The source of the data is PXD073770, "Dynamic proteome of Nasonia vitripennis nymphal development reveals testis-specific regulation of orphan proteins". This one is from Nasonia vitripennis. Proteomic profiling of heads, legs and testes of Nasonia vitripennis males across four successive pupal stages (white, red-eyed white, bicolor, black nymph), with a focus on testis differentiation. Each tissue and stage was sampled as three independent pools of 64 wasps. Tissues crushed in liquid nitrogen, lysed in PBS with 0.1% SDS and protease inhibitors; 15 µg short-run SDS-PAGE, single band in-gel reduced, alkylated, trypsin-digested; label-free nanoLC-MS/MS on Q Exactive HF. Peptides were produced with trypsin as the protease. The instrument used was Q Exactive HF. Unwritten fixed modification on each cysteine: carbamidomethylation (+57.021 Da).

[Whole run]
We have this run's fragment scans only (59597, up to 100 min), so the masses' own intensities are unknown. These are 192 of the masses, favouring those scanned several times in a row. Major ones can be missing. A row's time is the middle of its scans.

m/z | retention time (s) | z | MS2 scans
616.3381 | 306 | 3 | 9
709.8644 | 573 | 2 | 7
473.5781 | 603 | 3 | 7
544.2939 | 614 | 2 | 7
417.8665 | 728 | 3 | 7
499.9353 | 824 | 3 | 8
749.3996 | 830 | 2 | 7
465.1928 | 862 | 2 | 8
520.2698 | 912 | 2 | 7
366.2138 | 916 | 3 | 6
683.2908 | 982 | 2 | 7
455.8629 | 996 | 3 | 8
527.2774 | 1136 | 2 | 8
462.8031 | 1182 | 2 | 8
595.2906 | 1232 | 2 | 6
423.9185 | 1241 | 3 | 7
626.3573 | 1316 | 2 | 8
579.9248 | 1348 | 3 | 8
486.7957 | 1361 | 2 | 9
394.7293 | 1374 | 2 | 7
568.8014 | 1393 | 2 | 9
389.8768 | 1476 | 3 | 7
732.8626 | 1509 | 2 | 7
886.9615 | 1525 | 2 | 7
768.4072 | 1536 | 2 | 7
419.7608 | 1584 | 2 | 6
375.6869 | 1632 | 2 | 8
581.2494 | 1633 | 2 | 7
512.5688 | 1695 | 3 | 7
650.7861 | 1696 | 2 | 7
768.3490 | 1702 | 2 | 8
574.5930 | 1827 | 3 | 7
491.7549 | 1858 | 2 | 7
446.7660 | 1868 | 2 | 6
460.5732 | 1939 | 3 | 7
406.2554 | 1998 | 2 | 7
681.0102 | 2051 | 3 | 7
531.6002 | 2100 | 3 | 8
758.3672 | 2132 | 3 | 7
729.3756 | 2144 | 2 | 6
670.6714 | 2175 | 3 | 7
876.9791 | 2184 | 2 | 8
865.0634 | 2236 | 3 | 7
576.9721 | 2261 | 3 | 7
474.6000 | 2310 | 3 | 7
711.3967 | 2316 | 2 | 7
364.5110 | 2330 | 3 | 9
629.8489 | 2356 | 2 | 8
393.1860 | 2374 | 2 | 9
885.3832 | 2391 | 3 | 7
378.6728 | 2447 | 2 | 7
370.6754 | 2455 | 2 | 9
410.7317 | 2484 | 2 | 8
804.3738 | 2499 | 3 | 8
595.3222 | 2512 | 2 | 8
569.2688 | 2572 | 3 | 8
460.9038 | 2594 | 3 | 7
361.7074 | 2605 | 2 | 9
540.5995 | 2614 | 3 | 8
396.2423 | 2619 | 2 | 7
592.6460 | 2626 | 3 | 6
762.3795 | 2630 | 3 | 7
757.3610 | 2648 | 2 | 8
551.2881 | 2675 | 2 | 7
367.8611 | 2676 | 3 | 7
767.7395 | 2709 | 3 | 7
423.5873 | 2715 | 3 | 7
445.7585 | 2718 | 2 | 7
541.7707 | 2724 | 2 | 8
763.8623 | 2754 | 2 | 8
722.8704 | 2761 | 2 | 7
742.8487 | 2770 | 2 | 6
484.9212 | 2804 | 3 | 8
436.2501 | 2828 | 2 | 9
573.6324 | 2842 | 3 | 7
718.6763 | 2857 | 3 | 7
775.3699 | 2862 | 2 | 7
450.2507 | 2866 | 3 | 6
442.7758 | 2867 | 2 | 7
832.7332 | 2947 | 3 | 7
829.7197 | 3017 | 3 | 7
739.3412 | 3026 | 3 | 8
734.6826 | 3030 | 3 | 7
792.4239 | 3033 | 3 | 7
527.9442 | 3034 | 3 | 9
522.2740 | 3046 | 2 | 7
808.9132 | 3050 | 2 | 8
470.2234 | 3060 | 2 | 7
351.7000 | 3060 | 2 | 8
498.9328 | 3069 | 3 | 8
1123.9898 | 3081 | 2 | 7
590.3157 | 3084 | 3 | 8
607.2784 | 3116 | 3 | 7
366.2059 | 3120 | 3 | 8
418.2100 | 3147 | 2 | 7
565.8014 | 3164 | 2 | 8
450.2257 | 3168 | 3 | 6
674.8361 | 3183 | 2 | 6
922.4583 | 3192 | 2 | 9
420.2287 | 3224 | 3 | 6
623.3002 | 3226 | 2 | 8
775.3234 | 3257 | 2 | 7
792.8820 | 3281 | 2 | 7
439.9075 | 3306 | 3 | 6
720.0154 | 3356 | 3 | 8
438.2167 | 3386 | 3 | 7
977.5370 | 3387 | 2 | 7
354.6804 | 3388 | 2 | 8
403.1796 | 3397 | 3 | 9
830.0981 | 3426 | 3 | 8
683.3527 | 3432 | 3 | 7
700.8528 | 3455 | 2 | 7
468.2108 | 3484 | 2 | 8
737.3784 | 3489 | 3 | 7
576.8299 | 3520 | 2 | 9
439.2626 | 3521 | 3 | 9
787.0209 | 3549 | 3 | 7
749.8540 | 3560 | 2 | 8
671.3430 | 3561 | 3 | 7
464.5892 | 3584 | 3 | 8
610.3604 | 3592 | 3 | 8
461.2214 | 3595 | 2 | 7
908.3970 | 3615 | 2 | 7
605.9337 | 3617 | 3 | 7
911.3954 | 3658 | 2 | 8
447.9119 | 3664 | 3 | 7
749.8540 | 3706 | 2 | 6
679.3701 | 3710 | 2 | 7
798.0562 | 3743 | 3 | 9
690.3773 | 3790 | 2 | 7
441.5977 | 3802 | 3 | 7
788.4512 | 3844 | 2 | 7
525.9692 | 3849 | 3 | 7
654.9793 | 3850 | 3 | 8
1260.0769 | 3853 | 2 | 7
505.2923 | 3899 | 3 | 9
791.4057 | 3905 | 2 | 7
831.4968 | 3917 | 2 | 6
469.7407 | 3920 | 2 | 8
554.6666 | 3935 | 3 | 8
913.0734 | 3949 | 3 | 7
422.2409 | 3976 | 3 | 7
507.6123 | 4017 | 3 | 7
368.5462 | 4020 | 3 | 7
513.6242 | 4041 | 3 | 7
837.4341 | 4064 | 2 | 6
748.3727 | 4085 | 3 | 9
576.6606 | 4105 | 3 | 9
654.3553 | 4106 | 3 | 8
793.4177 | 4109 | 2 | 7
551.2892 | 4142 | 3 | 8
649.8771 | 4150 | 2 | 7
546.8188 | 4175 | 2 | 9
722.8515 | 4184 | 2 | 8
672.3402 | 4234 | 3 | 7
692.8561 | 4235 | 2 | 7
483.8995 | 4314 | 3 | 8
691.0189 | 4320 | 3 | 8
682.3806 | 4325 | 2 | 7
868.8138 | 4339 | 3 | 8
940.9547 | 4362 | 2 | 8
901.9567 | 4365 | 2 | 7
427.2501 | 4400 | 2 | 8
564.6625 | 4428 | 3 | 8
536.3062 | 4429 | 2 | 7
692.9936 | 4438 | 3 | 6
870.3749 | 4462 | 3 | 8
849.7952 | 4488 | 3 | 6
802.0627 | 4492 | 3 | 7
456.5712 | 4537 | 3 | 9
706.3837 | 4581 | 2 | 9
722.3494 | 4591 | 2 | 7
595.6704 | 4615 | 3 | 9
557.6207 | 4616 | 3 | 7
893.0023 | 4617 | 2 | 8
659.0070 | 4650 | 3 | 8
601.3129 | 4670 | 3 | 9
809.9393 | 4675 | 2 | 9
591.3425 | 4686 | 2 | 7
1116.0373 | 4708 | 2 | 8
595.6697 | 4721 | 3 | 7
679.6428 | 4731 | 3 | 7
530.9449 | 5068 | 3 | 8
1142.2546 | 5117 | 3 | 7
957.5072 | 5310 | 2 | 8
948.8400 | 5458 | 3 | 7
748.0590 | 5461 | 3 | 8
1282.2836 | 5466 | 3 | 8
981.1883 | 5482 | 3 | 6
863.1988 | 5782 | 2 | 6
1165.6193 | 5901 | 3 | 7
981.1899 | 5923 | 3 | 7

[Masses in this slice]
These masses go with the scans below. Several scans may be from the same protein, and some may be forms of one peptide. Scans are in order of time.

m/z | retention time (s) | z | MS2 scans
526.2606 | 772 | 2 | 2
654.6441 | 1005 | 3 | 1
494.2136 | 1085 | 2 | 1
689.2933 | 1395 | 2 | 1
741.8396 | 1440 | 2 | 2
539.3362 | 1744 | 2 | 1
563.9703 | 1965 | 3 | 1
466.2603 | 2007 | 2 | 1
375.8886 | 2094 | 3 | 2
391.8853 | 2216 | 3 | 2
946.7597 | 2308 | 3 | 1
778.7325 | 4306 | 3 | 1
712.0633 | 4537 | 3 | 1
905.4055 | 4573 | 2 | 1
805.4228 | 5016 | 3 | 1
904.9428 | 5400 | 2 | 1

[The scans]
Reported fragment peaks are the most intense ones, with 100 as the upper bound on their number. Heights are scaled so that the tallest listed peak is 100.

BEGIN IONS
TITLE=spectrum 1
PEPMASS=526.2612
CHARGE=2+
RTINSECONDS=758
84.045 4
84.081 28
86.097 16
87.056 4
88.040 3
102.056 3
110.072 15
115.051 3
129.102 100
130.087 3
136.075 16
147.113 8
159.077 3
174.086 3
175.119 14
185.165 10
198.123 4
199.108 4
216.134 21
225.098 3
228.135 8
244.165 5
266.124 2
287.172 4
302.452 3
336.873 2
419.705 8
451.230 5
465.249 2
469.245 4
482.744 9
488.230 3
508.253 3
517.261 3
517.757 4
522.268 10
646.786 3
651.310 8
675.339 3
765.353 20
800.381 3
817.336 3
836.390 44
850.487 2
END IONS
Assigned peaks: y1 = 175.12 | y3 = 451.23 | y4 = 522.27 | y5 = 651.31 | y6 = 765.35 | y7 = 836.39 | y8²⁺ = 482.74 | b2 = 216.13 | b3 = 287.17 | b2-H2O = 198.12 | b2-NH3 = 199.11 | precursor-H2O²⁺ = 517.26 | imm(E-H2O) = 84.05 | imm(K-NH3) = 84.08 | imm(N) = 87.06 | imm(E) = 102.06
Putative peptide: SKANEAFER
Assignment confidence: confident

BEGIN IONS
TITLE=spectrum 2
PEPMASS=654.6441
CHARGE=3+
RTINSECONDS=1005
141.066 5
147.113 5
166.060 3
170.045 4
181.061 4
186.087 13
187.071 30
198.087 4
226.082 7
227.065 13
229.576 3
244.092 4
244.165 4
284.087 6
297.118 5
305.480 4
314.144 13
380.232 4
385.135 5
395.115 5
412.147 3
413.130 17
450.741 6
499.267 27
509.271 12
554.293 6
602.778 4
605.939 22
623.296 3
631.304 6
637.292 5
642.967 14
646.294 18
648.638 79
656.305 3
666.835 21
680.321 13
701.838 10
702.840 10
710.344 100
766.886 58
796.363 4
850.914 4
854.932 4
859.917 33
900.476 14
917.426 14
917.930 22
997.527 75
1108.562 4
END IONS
Assigned peaks: y1 = 147.11 | y6²⁺ = 380.23 | y8²⁺ = 509.27 | y10²⁺ = 631.30 | y12²⁺ = 710.34 | y13²⁺ = 766.89 | y15²⁺ = 859.92 | y16²⁺ = 917.43 | b2 = 244.09 | y15-H2O²⁺ = 850.91 | b2-H2O = 226.08 | b2-NH3 = 227.07 | b3-NH3 = 284.09 | b4-H2O = 412.15 | b4-NH3 = 413.13 | precursor-H2O³⁺ = 648.64 | GE internal = 187.07 | y16²⁺ iso1 = 917.93
Putative peptide: QDGELSAEDEERRQTAK
Assignment confidence: confident

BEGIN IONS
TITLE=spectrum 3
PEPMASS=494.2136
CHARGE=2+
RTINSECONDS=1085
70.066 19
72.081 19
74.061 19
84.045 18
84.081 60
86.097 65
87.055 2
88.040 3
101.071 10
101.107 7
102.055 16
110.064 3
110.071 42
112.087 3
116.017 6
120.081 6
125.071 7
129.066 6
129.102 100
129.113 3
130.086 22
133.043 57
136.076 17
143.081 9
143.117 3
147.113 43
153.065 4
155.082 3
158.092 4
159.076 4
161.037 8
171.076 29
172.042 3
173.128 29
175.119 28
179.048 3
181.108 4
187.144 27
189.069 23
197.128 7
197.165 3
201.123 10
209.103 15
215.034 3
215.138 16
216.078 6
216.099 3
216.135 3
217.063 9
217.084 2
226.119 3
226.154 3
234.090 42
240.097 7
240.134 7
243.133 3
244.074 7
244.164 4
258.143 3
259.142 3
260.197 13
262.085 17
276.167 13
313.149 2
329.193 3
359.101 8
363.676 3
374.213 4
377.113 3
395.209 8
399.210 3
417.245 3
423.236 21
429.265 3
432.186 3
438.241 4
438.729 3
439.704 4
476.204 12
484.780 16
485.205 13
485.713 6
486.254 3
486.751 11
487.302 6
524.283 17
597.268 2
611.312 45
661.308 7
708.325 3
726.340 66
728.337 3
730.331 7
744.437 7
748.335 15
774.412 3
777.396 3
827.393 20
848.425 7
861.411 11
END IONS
Assigned peaks: y1 = 175.12 | y2 = 276.17 | y3 = 423.24 | y4 = 524.28 | y5 = 611.31 | y6 = 726.34 | y6²⁺ = 363.68 | y7 = 827.39 | b2 = 262.09 | b3 = 377.11 | y1-NH3 = 158.09 | y2-NH3 = 259.14 | y6-H2O = 708.33 | b2-H2O = 244.07 | b3-H2O = 359.10 | a1 = 133.04 | a2 = 234.09 | precursor-H2O²⁺ = 485.21 | imm(T) = 74.06 | imm(D) = 88.04 | imm(R-NH3) = 112.09 | imm(F) = 120.08 | imm(R) = 129.11
Putative peptide: CTDSTFTR
Assignment confidence: confident

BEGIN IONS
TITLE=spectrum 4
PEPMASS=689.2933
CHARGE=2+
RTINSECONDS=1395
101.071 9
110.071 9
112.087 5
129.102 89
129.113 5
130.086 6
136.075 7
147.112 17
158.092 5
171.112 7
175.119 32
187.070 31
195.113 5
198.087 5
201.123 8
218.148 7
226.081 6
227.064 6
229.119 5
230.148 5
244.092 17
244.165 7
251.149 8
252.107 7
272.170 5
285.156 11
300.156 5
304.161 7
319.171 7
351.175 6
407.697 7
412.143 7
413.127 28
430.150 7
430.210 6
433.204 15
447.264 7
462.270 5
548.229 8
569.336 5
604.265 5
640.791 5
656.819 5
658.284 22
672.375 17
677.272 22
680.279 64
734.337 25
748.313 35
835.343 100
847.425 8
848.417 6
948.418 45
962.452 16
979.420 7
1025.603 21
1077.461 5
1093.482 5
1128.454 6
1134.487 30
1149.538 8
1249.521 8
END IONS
Assigned peaks: y1 = 175.12 | y2 = 304.16 | y3 = 433.20 | y4 = 548.23 | y5 = 677.27 | y6 = 748.31 | y7 = 835.34 | y8 = 948.42 | y9 = 1077.46 | y10 = 1134.49 | y11 = 1249.52 | b2 = 244.09 | b4 = 430.15 | y1-NH3 = 158.09 | b2-H2O = 226.08 | b2-NH3 = 227.06 | b4-H2O = 412.14 | b4-NH3 = 413.13 | a1 = 101.07 | precursor-H2O²⁺ = 680.28 | GE internal = 187.07 | LS internal = 201.12 | GEL internal = 300.16 | imm(R-NH3) = 112.09 | imm(R) = 129.11
Putative peptide: QDGELSAEDEER
Assignment confidence: confident

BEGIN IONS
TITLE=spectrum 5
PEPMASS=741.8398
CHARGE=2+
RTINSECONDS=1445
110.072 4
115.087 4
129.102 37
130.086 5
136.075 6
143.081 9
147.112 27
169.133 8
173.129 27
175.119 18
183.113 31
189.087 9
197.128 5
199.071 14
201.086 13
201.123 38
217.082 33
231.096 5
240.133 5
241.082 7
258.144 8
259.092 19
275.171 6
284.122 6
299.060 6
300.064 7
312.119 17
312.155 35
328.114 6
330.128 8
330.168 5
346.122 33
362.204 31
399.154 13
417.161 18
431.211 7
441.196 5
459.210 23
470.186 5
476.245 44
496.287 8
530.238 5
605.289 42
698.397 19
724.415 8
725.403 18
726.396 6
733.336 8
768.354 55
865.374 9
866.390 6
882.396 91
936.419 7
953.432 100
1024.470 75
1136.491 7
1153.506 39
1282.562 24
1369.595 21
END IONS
Assigned peaks: y1 = 147.11 | y2 = 275.17 | y3 = 362.20 | y4 = 476.25 | y5 = 605.29 | y6 = 768.35 | y7 = 882.40 | y8 = 953.43 | y9 = 1024.47 | y10 = 1153.51 | y11 = 1282.56 | y12 = 1369.60 | b2 = 201.12 | b3 = 330.17 | b4 = 459.21 | b5 = 530.24 | y1-H2O = 129.10 | y1-NH3 = 130.09 | y2-NH3 = 258.14 | y7-NH3 = 865.37 | y8-NH3 = 936.42 | y10-NH3 = 1136.49 | b2-H2O = 183.11 | b3-H2O = 312.16 | b4-H2O = 441.20 | a2 = 173.13 | a4 = 431.21 | precursor-NH3²⁺ = 733.34 | AA-CO internal = 115.09 | AA internal = 143.08 | SE-CO internal = 189.09 | SE-H2O internal = 199.07 | EA internal = 201.09 | SE internal = 217.08 | EE-CO internal = 231.10 | EE-H2O internal = 241.08 | EE internal = 259.09 | EEA-H2O internal = 312.12 | SEE-H2O internal = 328.11 | EEA internal = 330.13 | SEE internal = 346.12 | SEEA internal = 417.16 | imm(Y) = 136.08
Putative peptide: LSEEAANYENSQK
Assignment confidence: confident

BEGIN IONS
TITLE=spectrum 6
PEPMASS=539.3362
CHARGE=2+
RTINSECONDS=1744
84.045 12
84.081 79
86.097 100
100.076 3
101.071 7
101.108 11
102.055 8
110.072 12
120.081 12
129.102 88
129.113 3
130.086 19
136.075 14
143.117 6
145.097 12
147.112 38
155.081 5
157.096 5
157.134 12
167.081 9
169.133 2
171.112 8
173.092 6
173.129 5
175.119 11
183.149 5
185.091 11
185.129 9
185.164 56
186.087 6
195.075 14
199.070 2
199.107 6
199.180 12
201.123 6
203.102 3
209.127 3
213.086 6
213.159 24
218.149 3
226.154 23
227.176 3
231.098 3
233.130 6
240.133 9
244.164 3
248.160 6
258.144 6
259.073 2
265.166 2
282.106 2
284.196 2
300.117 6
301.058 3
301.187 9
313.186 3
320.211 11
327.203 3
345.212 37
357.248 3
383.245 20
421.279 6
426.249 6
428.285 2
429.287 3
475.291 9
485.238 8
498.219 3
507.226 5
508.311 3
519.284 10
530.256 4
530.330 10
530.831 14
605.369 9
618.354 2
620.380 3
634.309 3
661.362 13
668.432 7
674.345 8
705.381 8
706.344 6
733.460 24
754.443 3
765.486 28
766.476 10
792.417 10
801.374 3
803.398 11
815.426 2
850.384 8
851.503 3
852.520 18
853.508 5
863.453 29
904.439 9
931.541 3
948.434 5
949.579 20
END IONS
Assigned peaks: y1 = 147.11 | y2 = 248.16 | y3 = 345.21 | y6 = 668.43 | y7 = 765.49 | y7²⁺ = 383.25 | y8 = 852.52 | y9²⁺ = 475.29 | b2 = 226.15 | b3 = 313.19 | b6 = 620.38 | b7 = 733.46 | y1-H2O = 129.10 | y1-NH3 = 130.09 | y3-H2O = 327.20 | b2-NH3 = 209.13 | a1 = 101.11 | precursor-H2O²⁺ = 530.33 | PPLL internal = 421.28 | PSPPLL internal = 605.37 | imm(K-NH3) = 84.08 | imm(L/I) = 86.10
Putative peptide: KPSPPLLPTK
Assignment confidence: confident
Further peaks fit a co-eluting peptide: LVASSVTAATR, 2+, precursor 538.31. Ions: y1 = 175.12 | b2 = 213.16 | b3 = 284.20 | y5 = 519.28 | y6 = 618.35 | y8 = 792.42 | y9 = 863.45

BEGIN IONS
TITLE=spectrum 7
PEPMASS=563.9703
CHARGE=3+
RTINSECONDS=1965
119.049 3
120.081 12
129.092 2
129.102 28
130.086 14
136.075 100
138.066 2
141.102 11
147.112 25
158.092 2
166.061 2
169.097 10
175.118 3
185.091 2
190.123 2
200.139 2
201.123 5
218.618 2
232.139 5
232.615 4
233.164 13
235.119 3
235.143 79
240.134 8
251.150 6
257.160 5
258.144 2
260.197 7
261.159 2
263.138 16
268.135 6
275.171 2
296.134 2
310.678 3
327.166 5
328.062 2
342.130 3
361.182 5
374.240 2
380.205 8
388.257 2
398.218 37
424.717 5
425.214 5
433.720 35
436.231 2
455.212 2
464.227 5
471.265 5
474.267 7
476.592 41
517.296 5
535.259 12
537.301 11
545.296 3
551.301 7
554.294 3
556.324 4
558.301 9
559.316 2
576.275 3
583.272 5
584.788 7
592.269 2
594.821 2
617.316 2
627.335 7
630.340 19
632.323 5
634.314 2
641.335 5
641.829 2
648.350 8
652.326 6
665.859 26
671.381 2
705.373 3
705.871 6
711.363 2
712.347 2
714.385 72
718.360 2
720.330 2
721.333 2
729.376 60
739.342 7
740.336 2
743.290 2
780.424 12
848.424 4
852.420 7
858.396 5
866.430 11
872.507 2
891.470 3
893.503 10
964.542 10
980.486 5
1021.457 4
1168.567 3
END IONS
Assigned peaks: y1 = 147.11 | y2 = 260.20 | y3 = 374.24 | y4 = 537.30 | y5 = 652.33 | y6 = 780.42 | y7 = 893.50 | y8 = 964.54 | y9²⁺ = 551.30 | y10²⁺ = 594.82 | y11²⁺ = 630.34 | y12²⁺ = 665.86 | y13²⁺ = 714.39 | y13³⁺ = 476.59 | b2 = 263.14 | y1-H2O = 129.10 | y1-NH3 = 130.09 | y5-H2O = 634.31 | y8-NH3²⁺ = 474.27 | y13-H2O²⁺ = 705.37 | y13-NH3²⁺ = 705.87 | a2 = 235.14 | PA-CO internal = 141.10 | PA internal = 169.10 | PAA internal = 240.13 | ASH internal = 296.13 | PAAS internal = 327.17 | PAASH internal = 464.23 | PAASHA internal = 535.26 | imm(Y) = 136.08
Putative peptide: YVPAASHAIKDYNIK
Assignment confidence: confident

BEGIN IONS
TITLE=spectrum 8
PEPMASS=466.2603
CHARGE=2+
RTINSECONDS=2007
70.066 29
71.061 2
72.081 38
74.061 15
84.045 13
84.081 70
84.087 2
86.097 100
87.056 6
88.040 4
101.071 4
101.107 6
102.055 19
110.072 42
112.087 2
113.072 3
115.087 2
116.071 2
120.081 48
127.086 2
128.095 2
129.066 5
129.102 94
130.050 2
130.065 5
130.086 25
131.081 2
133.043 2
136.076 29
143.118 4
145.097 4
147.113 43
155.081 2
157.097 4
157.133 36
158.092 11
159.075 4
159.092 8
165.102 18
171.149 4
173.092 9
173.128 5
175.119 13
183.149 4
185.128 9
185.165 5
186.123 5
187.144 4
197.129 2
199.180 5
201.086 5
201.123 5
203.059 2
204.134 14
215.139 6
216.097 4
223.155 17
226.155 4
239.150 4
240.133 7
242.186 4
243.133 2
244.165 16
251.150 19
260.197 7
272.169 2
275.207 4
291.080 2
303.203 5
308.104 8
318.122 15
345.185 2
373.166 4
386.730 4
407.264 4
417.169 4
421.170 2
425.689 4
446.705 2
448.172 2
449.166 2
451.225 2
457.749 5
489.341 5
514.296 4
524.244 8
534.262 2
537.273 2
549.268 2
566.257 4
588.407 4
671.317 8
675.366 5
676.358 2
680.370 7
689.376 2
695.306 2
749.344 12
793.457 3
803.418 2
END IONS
Assigned peaks: y1 = 147.11 | y2 = 204.13 | y3 = 303.20 | y5 = 675.37 | y6 = 803.42 | y1-H2O = 129.10 | y1-NH3 = 130.09 | y2-H2O = 186.12 | b2-H2O = 239.15 | b2-NH3 = 240.13 | a1 = 101.11 | precursor-NH3²⁺ = 457.75 | imm(V) = 72.08 | imm(Q-NH3) = 84.05 | imm(K-NH3) = 84.08 | imm(Q) = 101.07 | imm(W) = 159.09
Putative peptide: KQWWVGK
Assignment confidence: fairly confident

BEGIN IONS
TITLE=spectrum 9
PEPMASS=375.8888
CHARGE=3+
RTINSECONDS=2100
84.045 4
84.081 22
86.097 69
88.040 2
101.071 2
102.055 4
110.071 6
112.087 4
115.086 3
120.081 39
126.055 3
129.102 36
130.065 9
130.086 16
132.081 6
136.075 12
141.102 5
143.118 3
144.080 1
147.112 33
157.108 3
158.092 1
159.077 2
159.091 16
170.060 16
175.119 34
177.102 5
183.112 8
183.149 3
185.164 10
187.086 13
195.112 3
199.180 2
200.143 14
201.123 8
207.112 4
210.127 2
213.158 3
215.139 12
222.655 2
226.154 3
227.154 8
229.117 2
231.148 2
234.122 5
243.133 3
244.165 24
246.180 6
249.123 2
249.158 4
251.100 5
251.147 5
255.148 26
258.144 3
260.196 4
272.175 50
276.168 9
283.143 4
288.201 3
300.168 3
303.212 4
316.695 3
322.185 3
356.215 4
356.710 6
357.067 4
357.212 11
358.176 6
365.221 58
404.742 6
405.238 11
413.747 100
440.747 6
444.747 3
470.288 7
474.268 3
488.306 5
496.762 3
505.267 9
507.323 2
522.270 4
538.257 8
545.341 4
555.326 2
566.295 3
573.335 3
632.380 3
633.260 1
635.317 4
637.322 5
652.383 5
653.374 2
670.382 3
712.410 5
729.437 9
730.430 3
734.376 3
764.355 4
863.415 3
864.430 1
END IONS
Assigned peaks: y1 = 175.12 | y3²⁺ = 222.66 | y5 = 632.38 | y5²⁺ = 316.70 | y6 = 729.44 | y6²⁺ = 365.22 | y7²⁺ = 413.75 | y7³⁺ = 276.17 | y8²⁺ = 470.29 | b2 = 300.17 | y1-H2O = 157.11 | y1-NH3 = 158.09 | y6-NH3 = 712.41 | y6-H2O²⁺ = 356.22 | y6-NH3²⁺ = 356.71 | y7-H2O²⁺ = 404.74 | y7-NH3²⁺ = 405.24 | a2 = 272.18 | PP internal = 195.11 | TI internal = 215.14 | PSTIR internal = 555.33 | imm(L/I) = 86.10 | imm(R-NH3) = 112.09 | imm(W) = 159.09
Putative peptide: WIPPSTIRR
Assignment confidence: confident

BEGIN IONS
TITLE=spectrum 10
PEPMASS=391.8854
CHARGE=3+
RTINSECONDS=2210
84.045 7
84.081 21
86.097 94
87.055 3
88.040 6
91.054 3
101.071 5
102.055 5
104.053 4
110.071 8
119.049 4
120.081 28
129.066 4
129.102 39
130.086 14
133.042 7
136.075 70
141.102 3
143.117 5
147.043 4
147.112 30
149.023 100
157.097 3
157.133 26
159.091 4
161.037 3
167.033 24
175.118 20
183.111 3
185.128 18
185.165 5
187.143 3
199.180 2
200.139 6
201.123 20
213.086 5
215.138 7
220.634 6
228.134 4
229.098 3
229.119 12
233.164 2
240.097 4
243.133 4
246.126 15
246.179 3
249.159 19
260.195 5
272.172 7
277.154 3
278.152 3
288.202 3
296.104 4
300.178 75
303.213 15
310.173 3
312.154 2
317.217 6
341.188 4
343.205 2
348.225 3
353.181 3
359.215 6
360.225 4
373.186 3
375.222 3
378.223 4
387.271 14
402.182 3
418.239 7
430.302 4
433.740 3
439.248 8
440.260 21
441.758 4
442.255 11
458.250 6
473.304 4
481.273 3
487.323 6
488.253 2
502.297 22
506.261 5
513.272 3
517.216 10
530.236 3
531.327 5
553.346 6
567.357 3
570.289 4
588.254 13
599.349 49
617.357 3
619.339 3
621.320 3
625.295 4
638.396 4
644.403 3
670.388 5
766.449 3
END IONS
Assigned peaks: y1 = 147.11 | y2 = 260.20 | y3²⁺ = 187.14 | y4 = 487.32 | b4 = 517.22 | b5 = 588.25 | y1-H2O = 129.10 | y1-NH3 = 130.09 | a1 = 87.06 | imm(K-NH3) = 84.08 | imm(L/I) = 86.10 | imm(D) = 88.04 | imm(M) = 104.05
Putative peptide: NRMDAVNIIK
Assignment confidence: fairly confident
Further peaks fit a co-eluting peptide: CIQQLLDKR, 3+, precursor 391.89. Ions: y1 = 175.12 | y2 = 303.21 | b3 = 402.18 | y3 = 418.24 | b4 = 530.24 | y4 = 531.33 | y5 = 644.40

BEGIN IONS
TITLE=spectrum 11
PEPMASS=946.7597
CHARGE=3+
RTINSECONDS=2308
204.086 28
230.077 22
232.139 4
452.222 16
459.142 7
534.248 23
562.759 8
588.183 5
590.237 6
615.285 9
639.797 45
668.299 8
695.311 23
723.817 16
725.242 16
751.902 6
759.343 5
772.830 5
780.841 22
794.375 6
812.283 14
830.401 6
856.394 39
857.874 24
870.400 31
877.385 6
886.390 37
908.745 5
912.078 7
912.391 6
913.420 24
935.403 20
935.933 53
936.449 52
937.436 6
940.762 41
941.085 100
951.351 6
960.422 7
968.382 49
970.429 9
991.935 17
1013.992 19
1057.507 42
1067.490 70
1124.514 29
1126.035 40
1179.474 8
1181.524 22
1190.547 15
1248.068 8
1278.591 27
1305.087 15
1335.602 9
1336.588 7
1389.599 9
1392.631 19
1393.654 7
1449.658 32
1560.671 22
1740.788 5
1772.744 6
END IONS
Assigned peaks: y2 = 232.14 | y4 = 452.22 | y5 = 615.29 | y7 = 759.34 | y8 = 856.39 | y9 = 913.42 | y10 = 970.43 | y11 = 1067.49 | y11²⁺ = 534.25 | y12 = 1124.51 | y12²⁺ = 562.76 | y13 = 1181.52 | y14 = 1278.59 | y14²⁺ = 639.80 | y15 = 1335.60 | y15²⁺ = 668.30 | y16 = 1392.63 | y17 = 1449.66 | y19²⁺ = 830.40 | y22²⁺ = 935.93 | y23²⁺ = 1013.99 | y24²⁺ = 1057.51 | y25²⁺ = 1126.04 | y26²⁺ = 1190.55 | y27²⁺ = 1248.07 | y28²⁺ = 1305.09 | y28³⁺ = 870.40 | y29³⁺ = 908.75 | b2 = 230.08 | b4 = 459.14 | b5 = 588.18 | b6 = 725.24 | b7 = 812.28 | b8 = 968.38 | b11 = 1179.47 | b11²⁺ = 590.24 | b13 = 1389.60 | b13²⁺ = 695.31 | b14²⁺ = 723.82 | b16 = 1560.67 | b16²⁺ = 780.84 | b18²⁺ = 857.87 | b19²⁺ = 886.39 | b22²⁺ = 991.94 | b8-NH3 = 951.35 | b19-H2O²⁺ = 877.39 | precursor-H2O³⁺ = 940.76 | precursor-NH3³⁺ = 941.09
Putative peptide: NDNDEHSRPGGPLGGGPGGPGGPGSYGYGR
Assignment confidence: confident

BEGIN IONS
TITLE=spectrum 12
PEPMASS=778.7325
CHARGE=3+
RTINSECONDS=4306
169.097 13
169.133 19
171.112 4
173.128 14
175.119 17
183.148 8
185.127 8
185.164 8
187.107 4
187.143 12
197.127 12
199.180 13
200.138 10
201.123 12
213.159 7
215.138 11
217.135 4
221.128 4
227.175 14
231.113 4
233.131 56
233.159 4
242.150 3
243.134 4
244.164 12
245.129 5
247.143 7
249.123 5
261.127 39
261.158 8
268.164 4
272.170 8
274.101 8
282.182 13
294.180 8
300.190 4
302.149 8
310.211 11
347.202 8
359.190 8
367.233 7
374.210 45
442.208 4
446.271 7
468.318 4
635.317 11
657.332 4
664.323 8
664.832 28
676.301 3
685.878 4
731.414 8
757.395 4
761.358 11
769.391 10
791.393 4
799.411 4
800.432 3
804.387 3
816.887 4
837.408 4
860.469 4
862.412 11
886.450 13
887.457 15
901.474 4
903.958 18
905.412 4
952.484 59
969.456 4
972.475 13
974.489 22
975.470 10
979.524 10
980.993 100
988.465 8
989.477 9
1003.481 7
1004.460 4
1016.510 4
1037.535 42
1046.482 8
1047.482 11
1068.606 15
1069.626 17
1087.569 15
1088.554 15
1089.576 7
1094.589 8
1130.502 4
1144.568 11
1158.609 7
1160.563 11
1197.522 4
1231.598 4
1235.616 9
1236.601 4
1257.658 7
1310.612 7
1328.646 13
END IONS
Assigned peaks: y2 = 294.18 | y16²⁺ = 903.96 | y17²⁺ = 952.48 | y18²⁺ = 980.99 | y19²⁺ = 1037.54 | b2 = 261.13 | b3 = 374.21 | y18-NH3²⁺ = 972.48 | b2-CH4SO = 197.13 | b3-CH4SO = 310.21 | b4-CH4SO = 367.23 | a2 = 233.13 | precursor-CH4SO³⁺ = 757.40 | IGP internal = 268.16
Putative peptide: M(+15.99)LIGPPEELSLRPSANSMTFK
Assignment confidence: fairly confident

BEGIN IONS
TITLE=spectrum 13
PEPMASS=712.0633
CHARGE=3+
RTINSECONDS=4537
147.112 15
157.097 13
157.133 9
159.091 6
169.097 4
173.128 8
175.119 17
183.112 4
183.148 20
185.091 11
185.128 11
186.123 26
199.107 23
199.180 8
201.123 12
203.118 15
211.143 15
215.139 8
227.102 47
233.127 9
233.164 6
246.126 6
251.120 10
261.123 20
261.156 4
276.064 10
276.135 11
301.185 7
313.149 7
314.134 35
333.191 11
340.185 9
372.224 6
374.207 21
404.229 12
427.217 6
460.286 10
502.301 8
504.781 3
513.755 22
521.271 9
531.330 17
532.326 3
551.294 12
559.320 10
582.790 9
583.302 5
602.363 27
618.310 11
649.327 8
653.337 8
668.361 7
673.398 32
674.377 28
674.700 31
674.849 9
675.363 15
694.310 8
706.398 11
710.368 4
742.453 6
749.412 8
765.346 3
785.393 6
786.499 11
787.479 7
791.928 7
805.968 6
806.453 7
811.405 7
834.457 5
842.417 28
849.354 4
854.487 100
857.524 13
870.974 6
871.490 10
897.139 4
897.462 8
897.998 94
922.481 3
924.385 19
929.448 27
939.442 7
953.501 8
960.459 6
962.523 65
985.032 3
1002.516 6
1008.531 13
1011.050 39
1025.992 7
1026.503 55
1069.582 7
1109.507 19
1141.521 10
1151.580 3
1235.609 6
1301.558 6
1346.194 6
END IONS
Assigned peaks: y1 = 175.12 | y4 = 460.29 | y5 = 531.33 | y6 = 602.36 | y7 = 673.40 | y9 = 857.52 | y15²⁺ = 749.41 | y16²⁺ = 805.97 | y17²⁺ = 854.49 | y18²⁺ = 898.00 | y19²⁺ = 962.52 | y20²⁺ = 1011.05 | b2 = 211.14 | b3 = 340.19 | b4 = 427.22 | b13²⁺ = 674.85 | y3-NH3 = 372.22 | y3-H2O²⁺ = 186.12 | y19-H2O²⁺ = 953.50 | a2 = 183.15 | precursor-NH3³⁺ = 706.40 | PES internal = 314.13
Putative peptide: IPESPLMRPNAAALAAAATLR
Assignment confidence: confident
Further peaks fit a co-eluting peptide: GKPYLFQCDPSGAYFAWK, 3+, precursor 712.34. Ions: y1 = 147.11 | y2 = 333.19 | y3 = 404.23 | y4 = 551.29 | b5 = 559.32 | y6 = 785.39 | y7 = 842.42 | y8 = 929.45 | y9 = 1026.50 | b9 = 1109.51 | y11 = 1301.56

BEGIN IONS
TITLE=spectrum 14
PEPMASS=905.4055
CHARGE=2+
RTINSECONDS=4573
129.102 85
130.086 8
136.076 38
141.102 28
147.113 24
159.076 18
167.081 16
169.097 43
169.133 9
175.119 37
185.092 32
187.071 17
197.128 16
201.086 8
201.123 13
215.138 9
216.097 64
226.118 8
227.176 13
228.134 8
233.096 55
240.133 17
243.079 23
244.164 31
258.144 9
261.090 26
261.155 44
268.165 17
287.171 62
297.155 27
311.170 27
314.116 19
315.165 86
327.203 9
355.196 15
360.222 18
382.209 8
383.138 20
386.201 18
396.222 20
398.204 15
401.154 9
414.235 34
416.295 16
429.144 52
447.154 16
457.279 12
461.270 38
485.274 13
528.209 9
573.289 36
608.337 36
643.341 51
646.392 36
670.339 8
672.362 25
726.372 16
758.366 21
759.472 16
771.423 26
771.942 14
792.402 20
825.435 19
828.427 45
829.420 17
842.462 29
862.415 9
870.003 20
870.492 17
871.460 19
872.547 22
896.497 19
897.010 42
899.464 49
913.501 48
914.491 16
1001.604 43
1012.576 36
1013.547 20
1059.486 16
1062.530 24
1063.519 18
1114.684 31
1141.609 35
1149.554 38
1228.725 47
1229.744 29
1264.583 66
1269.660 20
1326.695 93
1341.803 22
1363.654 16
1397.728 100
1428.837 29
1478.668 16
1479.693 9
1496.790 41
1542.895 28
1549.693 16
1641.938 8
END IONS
Assigned peaks: y1 = 147.11 | y2 = 261.16 | y3 = 360.22 | y4 = 461.27 | y5 = 608.34 | y7 = 828.43 | y8 = 899.46 | y9 = 1062.53 | y10 = 1149.55 | y11 = 1264.58 | y12 = 1363.65 | y13 = 1478.67 | y14 = 1549.69 | b2 = 261.09 | b4 = 447.15 | y1-H2O = 129.10 | y1-NH3 = 130.09 | b2-H2O = 243.08 | b3-H2O = 314.12 | b4-H2O = 429.14 | b5-H2O = 528.21 | a2 = 233.10 | imm(Y) = 136.08
Putative peptide: EMADVDSYAGYFTVNK
Assignment confidence: confident
Further peaks fit a co-eluting peptide: SAGVVAGQEVAAVVAEEPK, 2+, precursor 905.98. Ions: b2 = 159.08 | b3 = 216.10 | y2 = 244.16 | b4 = 315.17 | b5 = 414.24 | y5 = 573.29 | y7 = 771.42 | y8 = 842.46 | y9 = 913.50 | y11 = 1141.61 | y12 = 1269.66 | y14 = 1397.73 | y15 = 1496.79

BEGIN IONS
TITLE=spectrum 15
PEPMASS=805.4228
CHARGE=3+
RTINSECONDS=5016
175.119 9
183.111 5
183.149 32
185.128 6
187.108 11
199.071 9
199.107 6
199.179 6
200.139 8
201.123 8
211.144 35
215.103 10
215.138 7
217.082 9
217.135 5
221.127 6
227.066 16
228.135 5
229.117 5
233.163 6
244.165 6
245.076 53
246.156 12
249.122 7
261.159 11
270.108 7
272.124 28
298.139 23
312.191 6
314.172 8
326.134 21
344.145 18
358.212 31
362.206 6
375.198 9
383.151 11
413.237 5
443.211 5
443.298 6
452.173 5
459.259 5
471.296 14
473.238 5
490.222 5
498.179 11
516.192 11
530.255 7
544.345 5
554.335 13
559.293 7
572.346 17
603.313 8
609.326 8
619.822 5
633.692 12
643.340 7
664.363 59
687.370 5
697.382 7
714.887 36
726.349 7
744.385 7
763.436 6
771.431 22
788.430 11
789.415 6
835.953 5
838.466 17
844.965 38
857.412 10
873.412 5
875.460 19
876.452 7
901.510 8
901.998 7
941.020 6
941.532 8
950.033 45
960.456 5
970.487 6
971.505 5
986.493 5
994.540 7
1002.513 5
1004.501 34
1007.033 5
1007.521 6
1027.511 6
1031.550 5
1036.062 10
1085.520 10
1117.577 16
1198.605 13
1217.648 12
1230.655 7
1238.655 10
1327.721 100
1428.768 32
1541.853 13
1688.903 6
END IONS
Assigned peaks: y1 = 175.12 | y2 = 246.16 | y3 = 375.20 | y4 = 490.22 | y5 = 603.31 | y7 = 788.43 | y8 = 875.46 | y9 = 1004.50 | y10 = 1117.58 | y10²⁺ = 559.29 | y11 = 1230.66 | y12 = 1327.72 | y12²⁺ = 664.36 | y13 = 1428.77 | y13²⁺ = 714.89 | y14 = 1541.85 | y14²⁺ = 771.43 | y15 = 1688.90 | y15²⁺ = 844.97 | y16²⁺ = 901.51 | y17²⁺ = 950.03 | y19²⁺ = 1036.06 | b2 = 245.08 | b3 = 344.15 | b5 = 516.19 | b8 = 873.41 | b9 = 986.49 | y15-H2O²⁺ = 835.95 | y17-H2O²⁺ = 941.02 | y17-NH3²⁺ = 941.53 | b2-H2O = 227.07 | b3-H2O = 326.13 | b4-H2O = 383.15 | b5-H2O = 498.18 | a2 = 217.08 | PL-CO internal = 183.15 | DV-CO internal = 187.11 | TP internal = 199.11 | ID-CO internal = 201.12 | PL internal = 211.14 | DV internal = 215.10 | LT internal = 215.14 | ID internal = 229.12 | LF-CO internal = 233.16 | LF internal = 261.16 | GDP internal = 270.11 | DVG internal = 272.12 | LTP internal = 312.19 | PLF internal = 358.21 | FLT internal = 362.21 | FLTP internal = 459.26 | PLFL internal = 471.30 | DPLF internal = 473.24 | PLFLT internal = 572.35
Putative peptide: EDVGDPLFLTPLIESGKIDEAR
Assignment confidence: confident

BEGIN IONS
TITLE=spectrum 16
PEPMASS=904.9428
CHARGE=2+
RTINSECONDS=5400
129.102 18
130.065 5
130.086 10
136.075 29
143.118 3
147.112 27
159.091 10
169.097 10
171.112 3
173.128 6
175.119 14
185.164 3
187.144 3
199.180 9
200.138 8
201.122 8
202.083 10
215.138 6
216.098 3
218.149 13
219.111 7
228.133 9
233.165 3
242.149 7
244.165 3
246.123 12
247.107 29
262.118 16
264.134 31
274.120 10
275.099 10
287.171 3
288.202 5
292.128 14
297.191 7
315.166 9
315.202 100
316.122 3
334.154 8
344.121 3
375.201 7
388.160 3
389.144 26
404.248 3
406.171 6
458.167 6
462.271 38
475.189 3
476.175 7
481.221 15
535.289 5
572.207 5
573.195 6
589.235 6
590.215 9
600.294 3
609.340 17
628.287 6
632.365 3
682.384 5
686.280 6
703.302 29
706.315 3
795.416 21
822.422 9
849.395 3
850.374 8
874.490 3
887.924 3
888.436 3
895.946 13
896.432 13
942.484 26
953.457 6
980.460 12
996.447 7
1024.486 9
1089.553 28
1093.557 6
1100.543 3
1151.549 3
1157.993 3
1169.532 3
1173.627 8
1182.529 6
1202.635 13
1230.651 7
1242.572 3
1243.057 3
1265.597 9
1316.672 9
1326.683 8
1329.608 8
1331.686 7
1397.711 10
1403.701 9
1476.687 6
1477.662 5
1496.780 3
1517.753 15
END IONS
Assigned peaks: y1 = 147.11 | y2 = 218.15 | y3 = 315.20 | y4 = 462.27 | y5 = 609.34 | y6 = 795.42 | y7 = 942.48 | y8 = 1089.55 | y9 = 1202.64 | y10 = 1316.67 | y11 = 1403.70 | y12 = 1517.75 | b2 = 292.13 | b3 = 406.17 | y1-H2O = 129.10 | y1-NH3 = 130.09 | y2-H2O = 200.14 | y2-NH3 = 201.12 | y3-H2O = 297.19 | b2-H2O = 274.12 | b2-NH3 = 275.10 | b3-H2O = 388.16 | b3-NH3 = 389.14 | b4-H2O = 475.19 | b4-NH3 = 476.18 | b5-H2O = 589.24 | b5-NH3 = 590.22 | b6-NH3 = 703.30 | b7-NH3 = 850.37 | b8-H2O = 996.45 | b9-H2O = 1182.53 | b10-H2O = 1329.61 | b11-NH3 = 1477.66 | a2 = 264.13 | precursor-NH3²⁺ = 896.43 | PA internal = 169.10 | NS internal = 202.08 | NL internal = 228.13 | SNL internal = 315.17 | NSN internal = 316.12 | FW internal = 334.15 | NLF internal = 375.20 | FFW internal = 481.22 | FFWF internal = 628.29 | imm(Y) = 136.08 | imm(W) = 159.09
Putative peptide: QYNSNLFFWFFPAK
Assignment confidence: confident

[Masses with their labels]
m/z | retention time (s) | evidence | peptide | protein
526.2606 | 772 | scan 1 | SKANEAFER | Eukaryotic translation initiation factor 4 gamma 2 (A0A7M7LQN9)
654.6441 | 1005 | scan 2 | QDGELSAEDEERRQTAK | Eukaryotic translation initiation factor 4 gamma 2 (A0A7M7LQN9)
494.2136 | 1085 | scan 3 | CTDSTFTR | Eukaryotic translation initiation factor 4 gamma 2 (A0A7M7LQN9)
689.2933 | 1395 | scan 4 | QDGELSAEDEER | Eukaryotic translation initiation factor 4 gamma 2 (A0A7M7LQN9)
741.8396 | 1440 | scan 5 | LSEEAANYENSQK | Eukaryotic translation initiation factor 4 gamma 2 (A0A7M7LQN9)
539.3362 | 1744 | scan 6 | KPSPPLLPTK | Eukaryotic translation initiation factor 4 gamma 2 (A0A7M7LQN9)
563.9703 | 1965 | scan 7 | YVPAASHAIKDYNIK | Carboxypeptidase (A0A7M7LNG0)
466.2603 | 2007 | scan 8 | KQWWVGK | Carboxypeptidase (A0A7M7LNG0)
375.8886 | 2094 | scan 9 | WIPPSTIRR | Eukaryotic translation initiation factor 4 gamma 2 (A0A7M7LQN9)
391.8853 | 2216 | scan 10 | NRMDAVNIIK | Large ribosomal subunit protein uL23 N-terminal domain-containing protein (A0A7M7M2D1)
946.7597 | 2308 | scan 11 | NDNDEHSRPGGPLGGGPGGPGGPGSYGYGR | Eukaryotic translation initiation factor 4 gamma 2 (A0A7M7LQN9)
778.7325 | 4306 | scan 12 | M(+15.99)LIGPPEELSLRPSANSMTFK | Eukaryotic translation initiation factor 4 gamma 2 (A0A7M7LQN9)
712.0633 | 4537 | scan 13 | IPESPLMRPNAAALAAAATLR | Eukaryotic translation initiation factor 4 gamma 2 (A0A7M7LQN9)
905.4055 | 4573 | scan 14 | EMADVDSYAGYFTVNK | Carboxypeptidase (A0A7M7LNG0)
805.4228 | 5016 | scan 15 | EDVGDPLFLTPLIESGKIDEAR | Carboxypeptidase (A0A7M7LNG0)
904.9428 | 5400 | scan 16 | QYNSNLFFWFFPAK | Carboxypeptidase (A0A7M7LNG0)

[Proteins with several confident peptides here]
- Scans 1, 2, 3, 4, 5, 6, 9, 11, 12 and 13: 10 peptides of Eukaryotic translation initiation factor 4 gamma 2 (A0A7M7LQN9). These scans cover residues 16-24, 98-110, 140-147, 161-186, 310-339, 456-476 and 498-528 of its 926 residues.
- Scans 7, 8, 14, 15 and 16: 5 peptides of Carboxypeptidase (100119114, A0A7M7LNG0). These scans cover residues 36-57, 66-95, 208-222 and 416-422 of its 467 residues.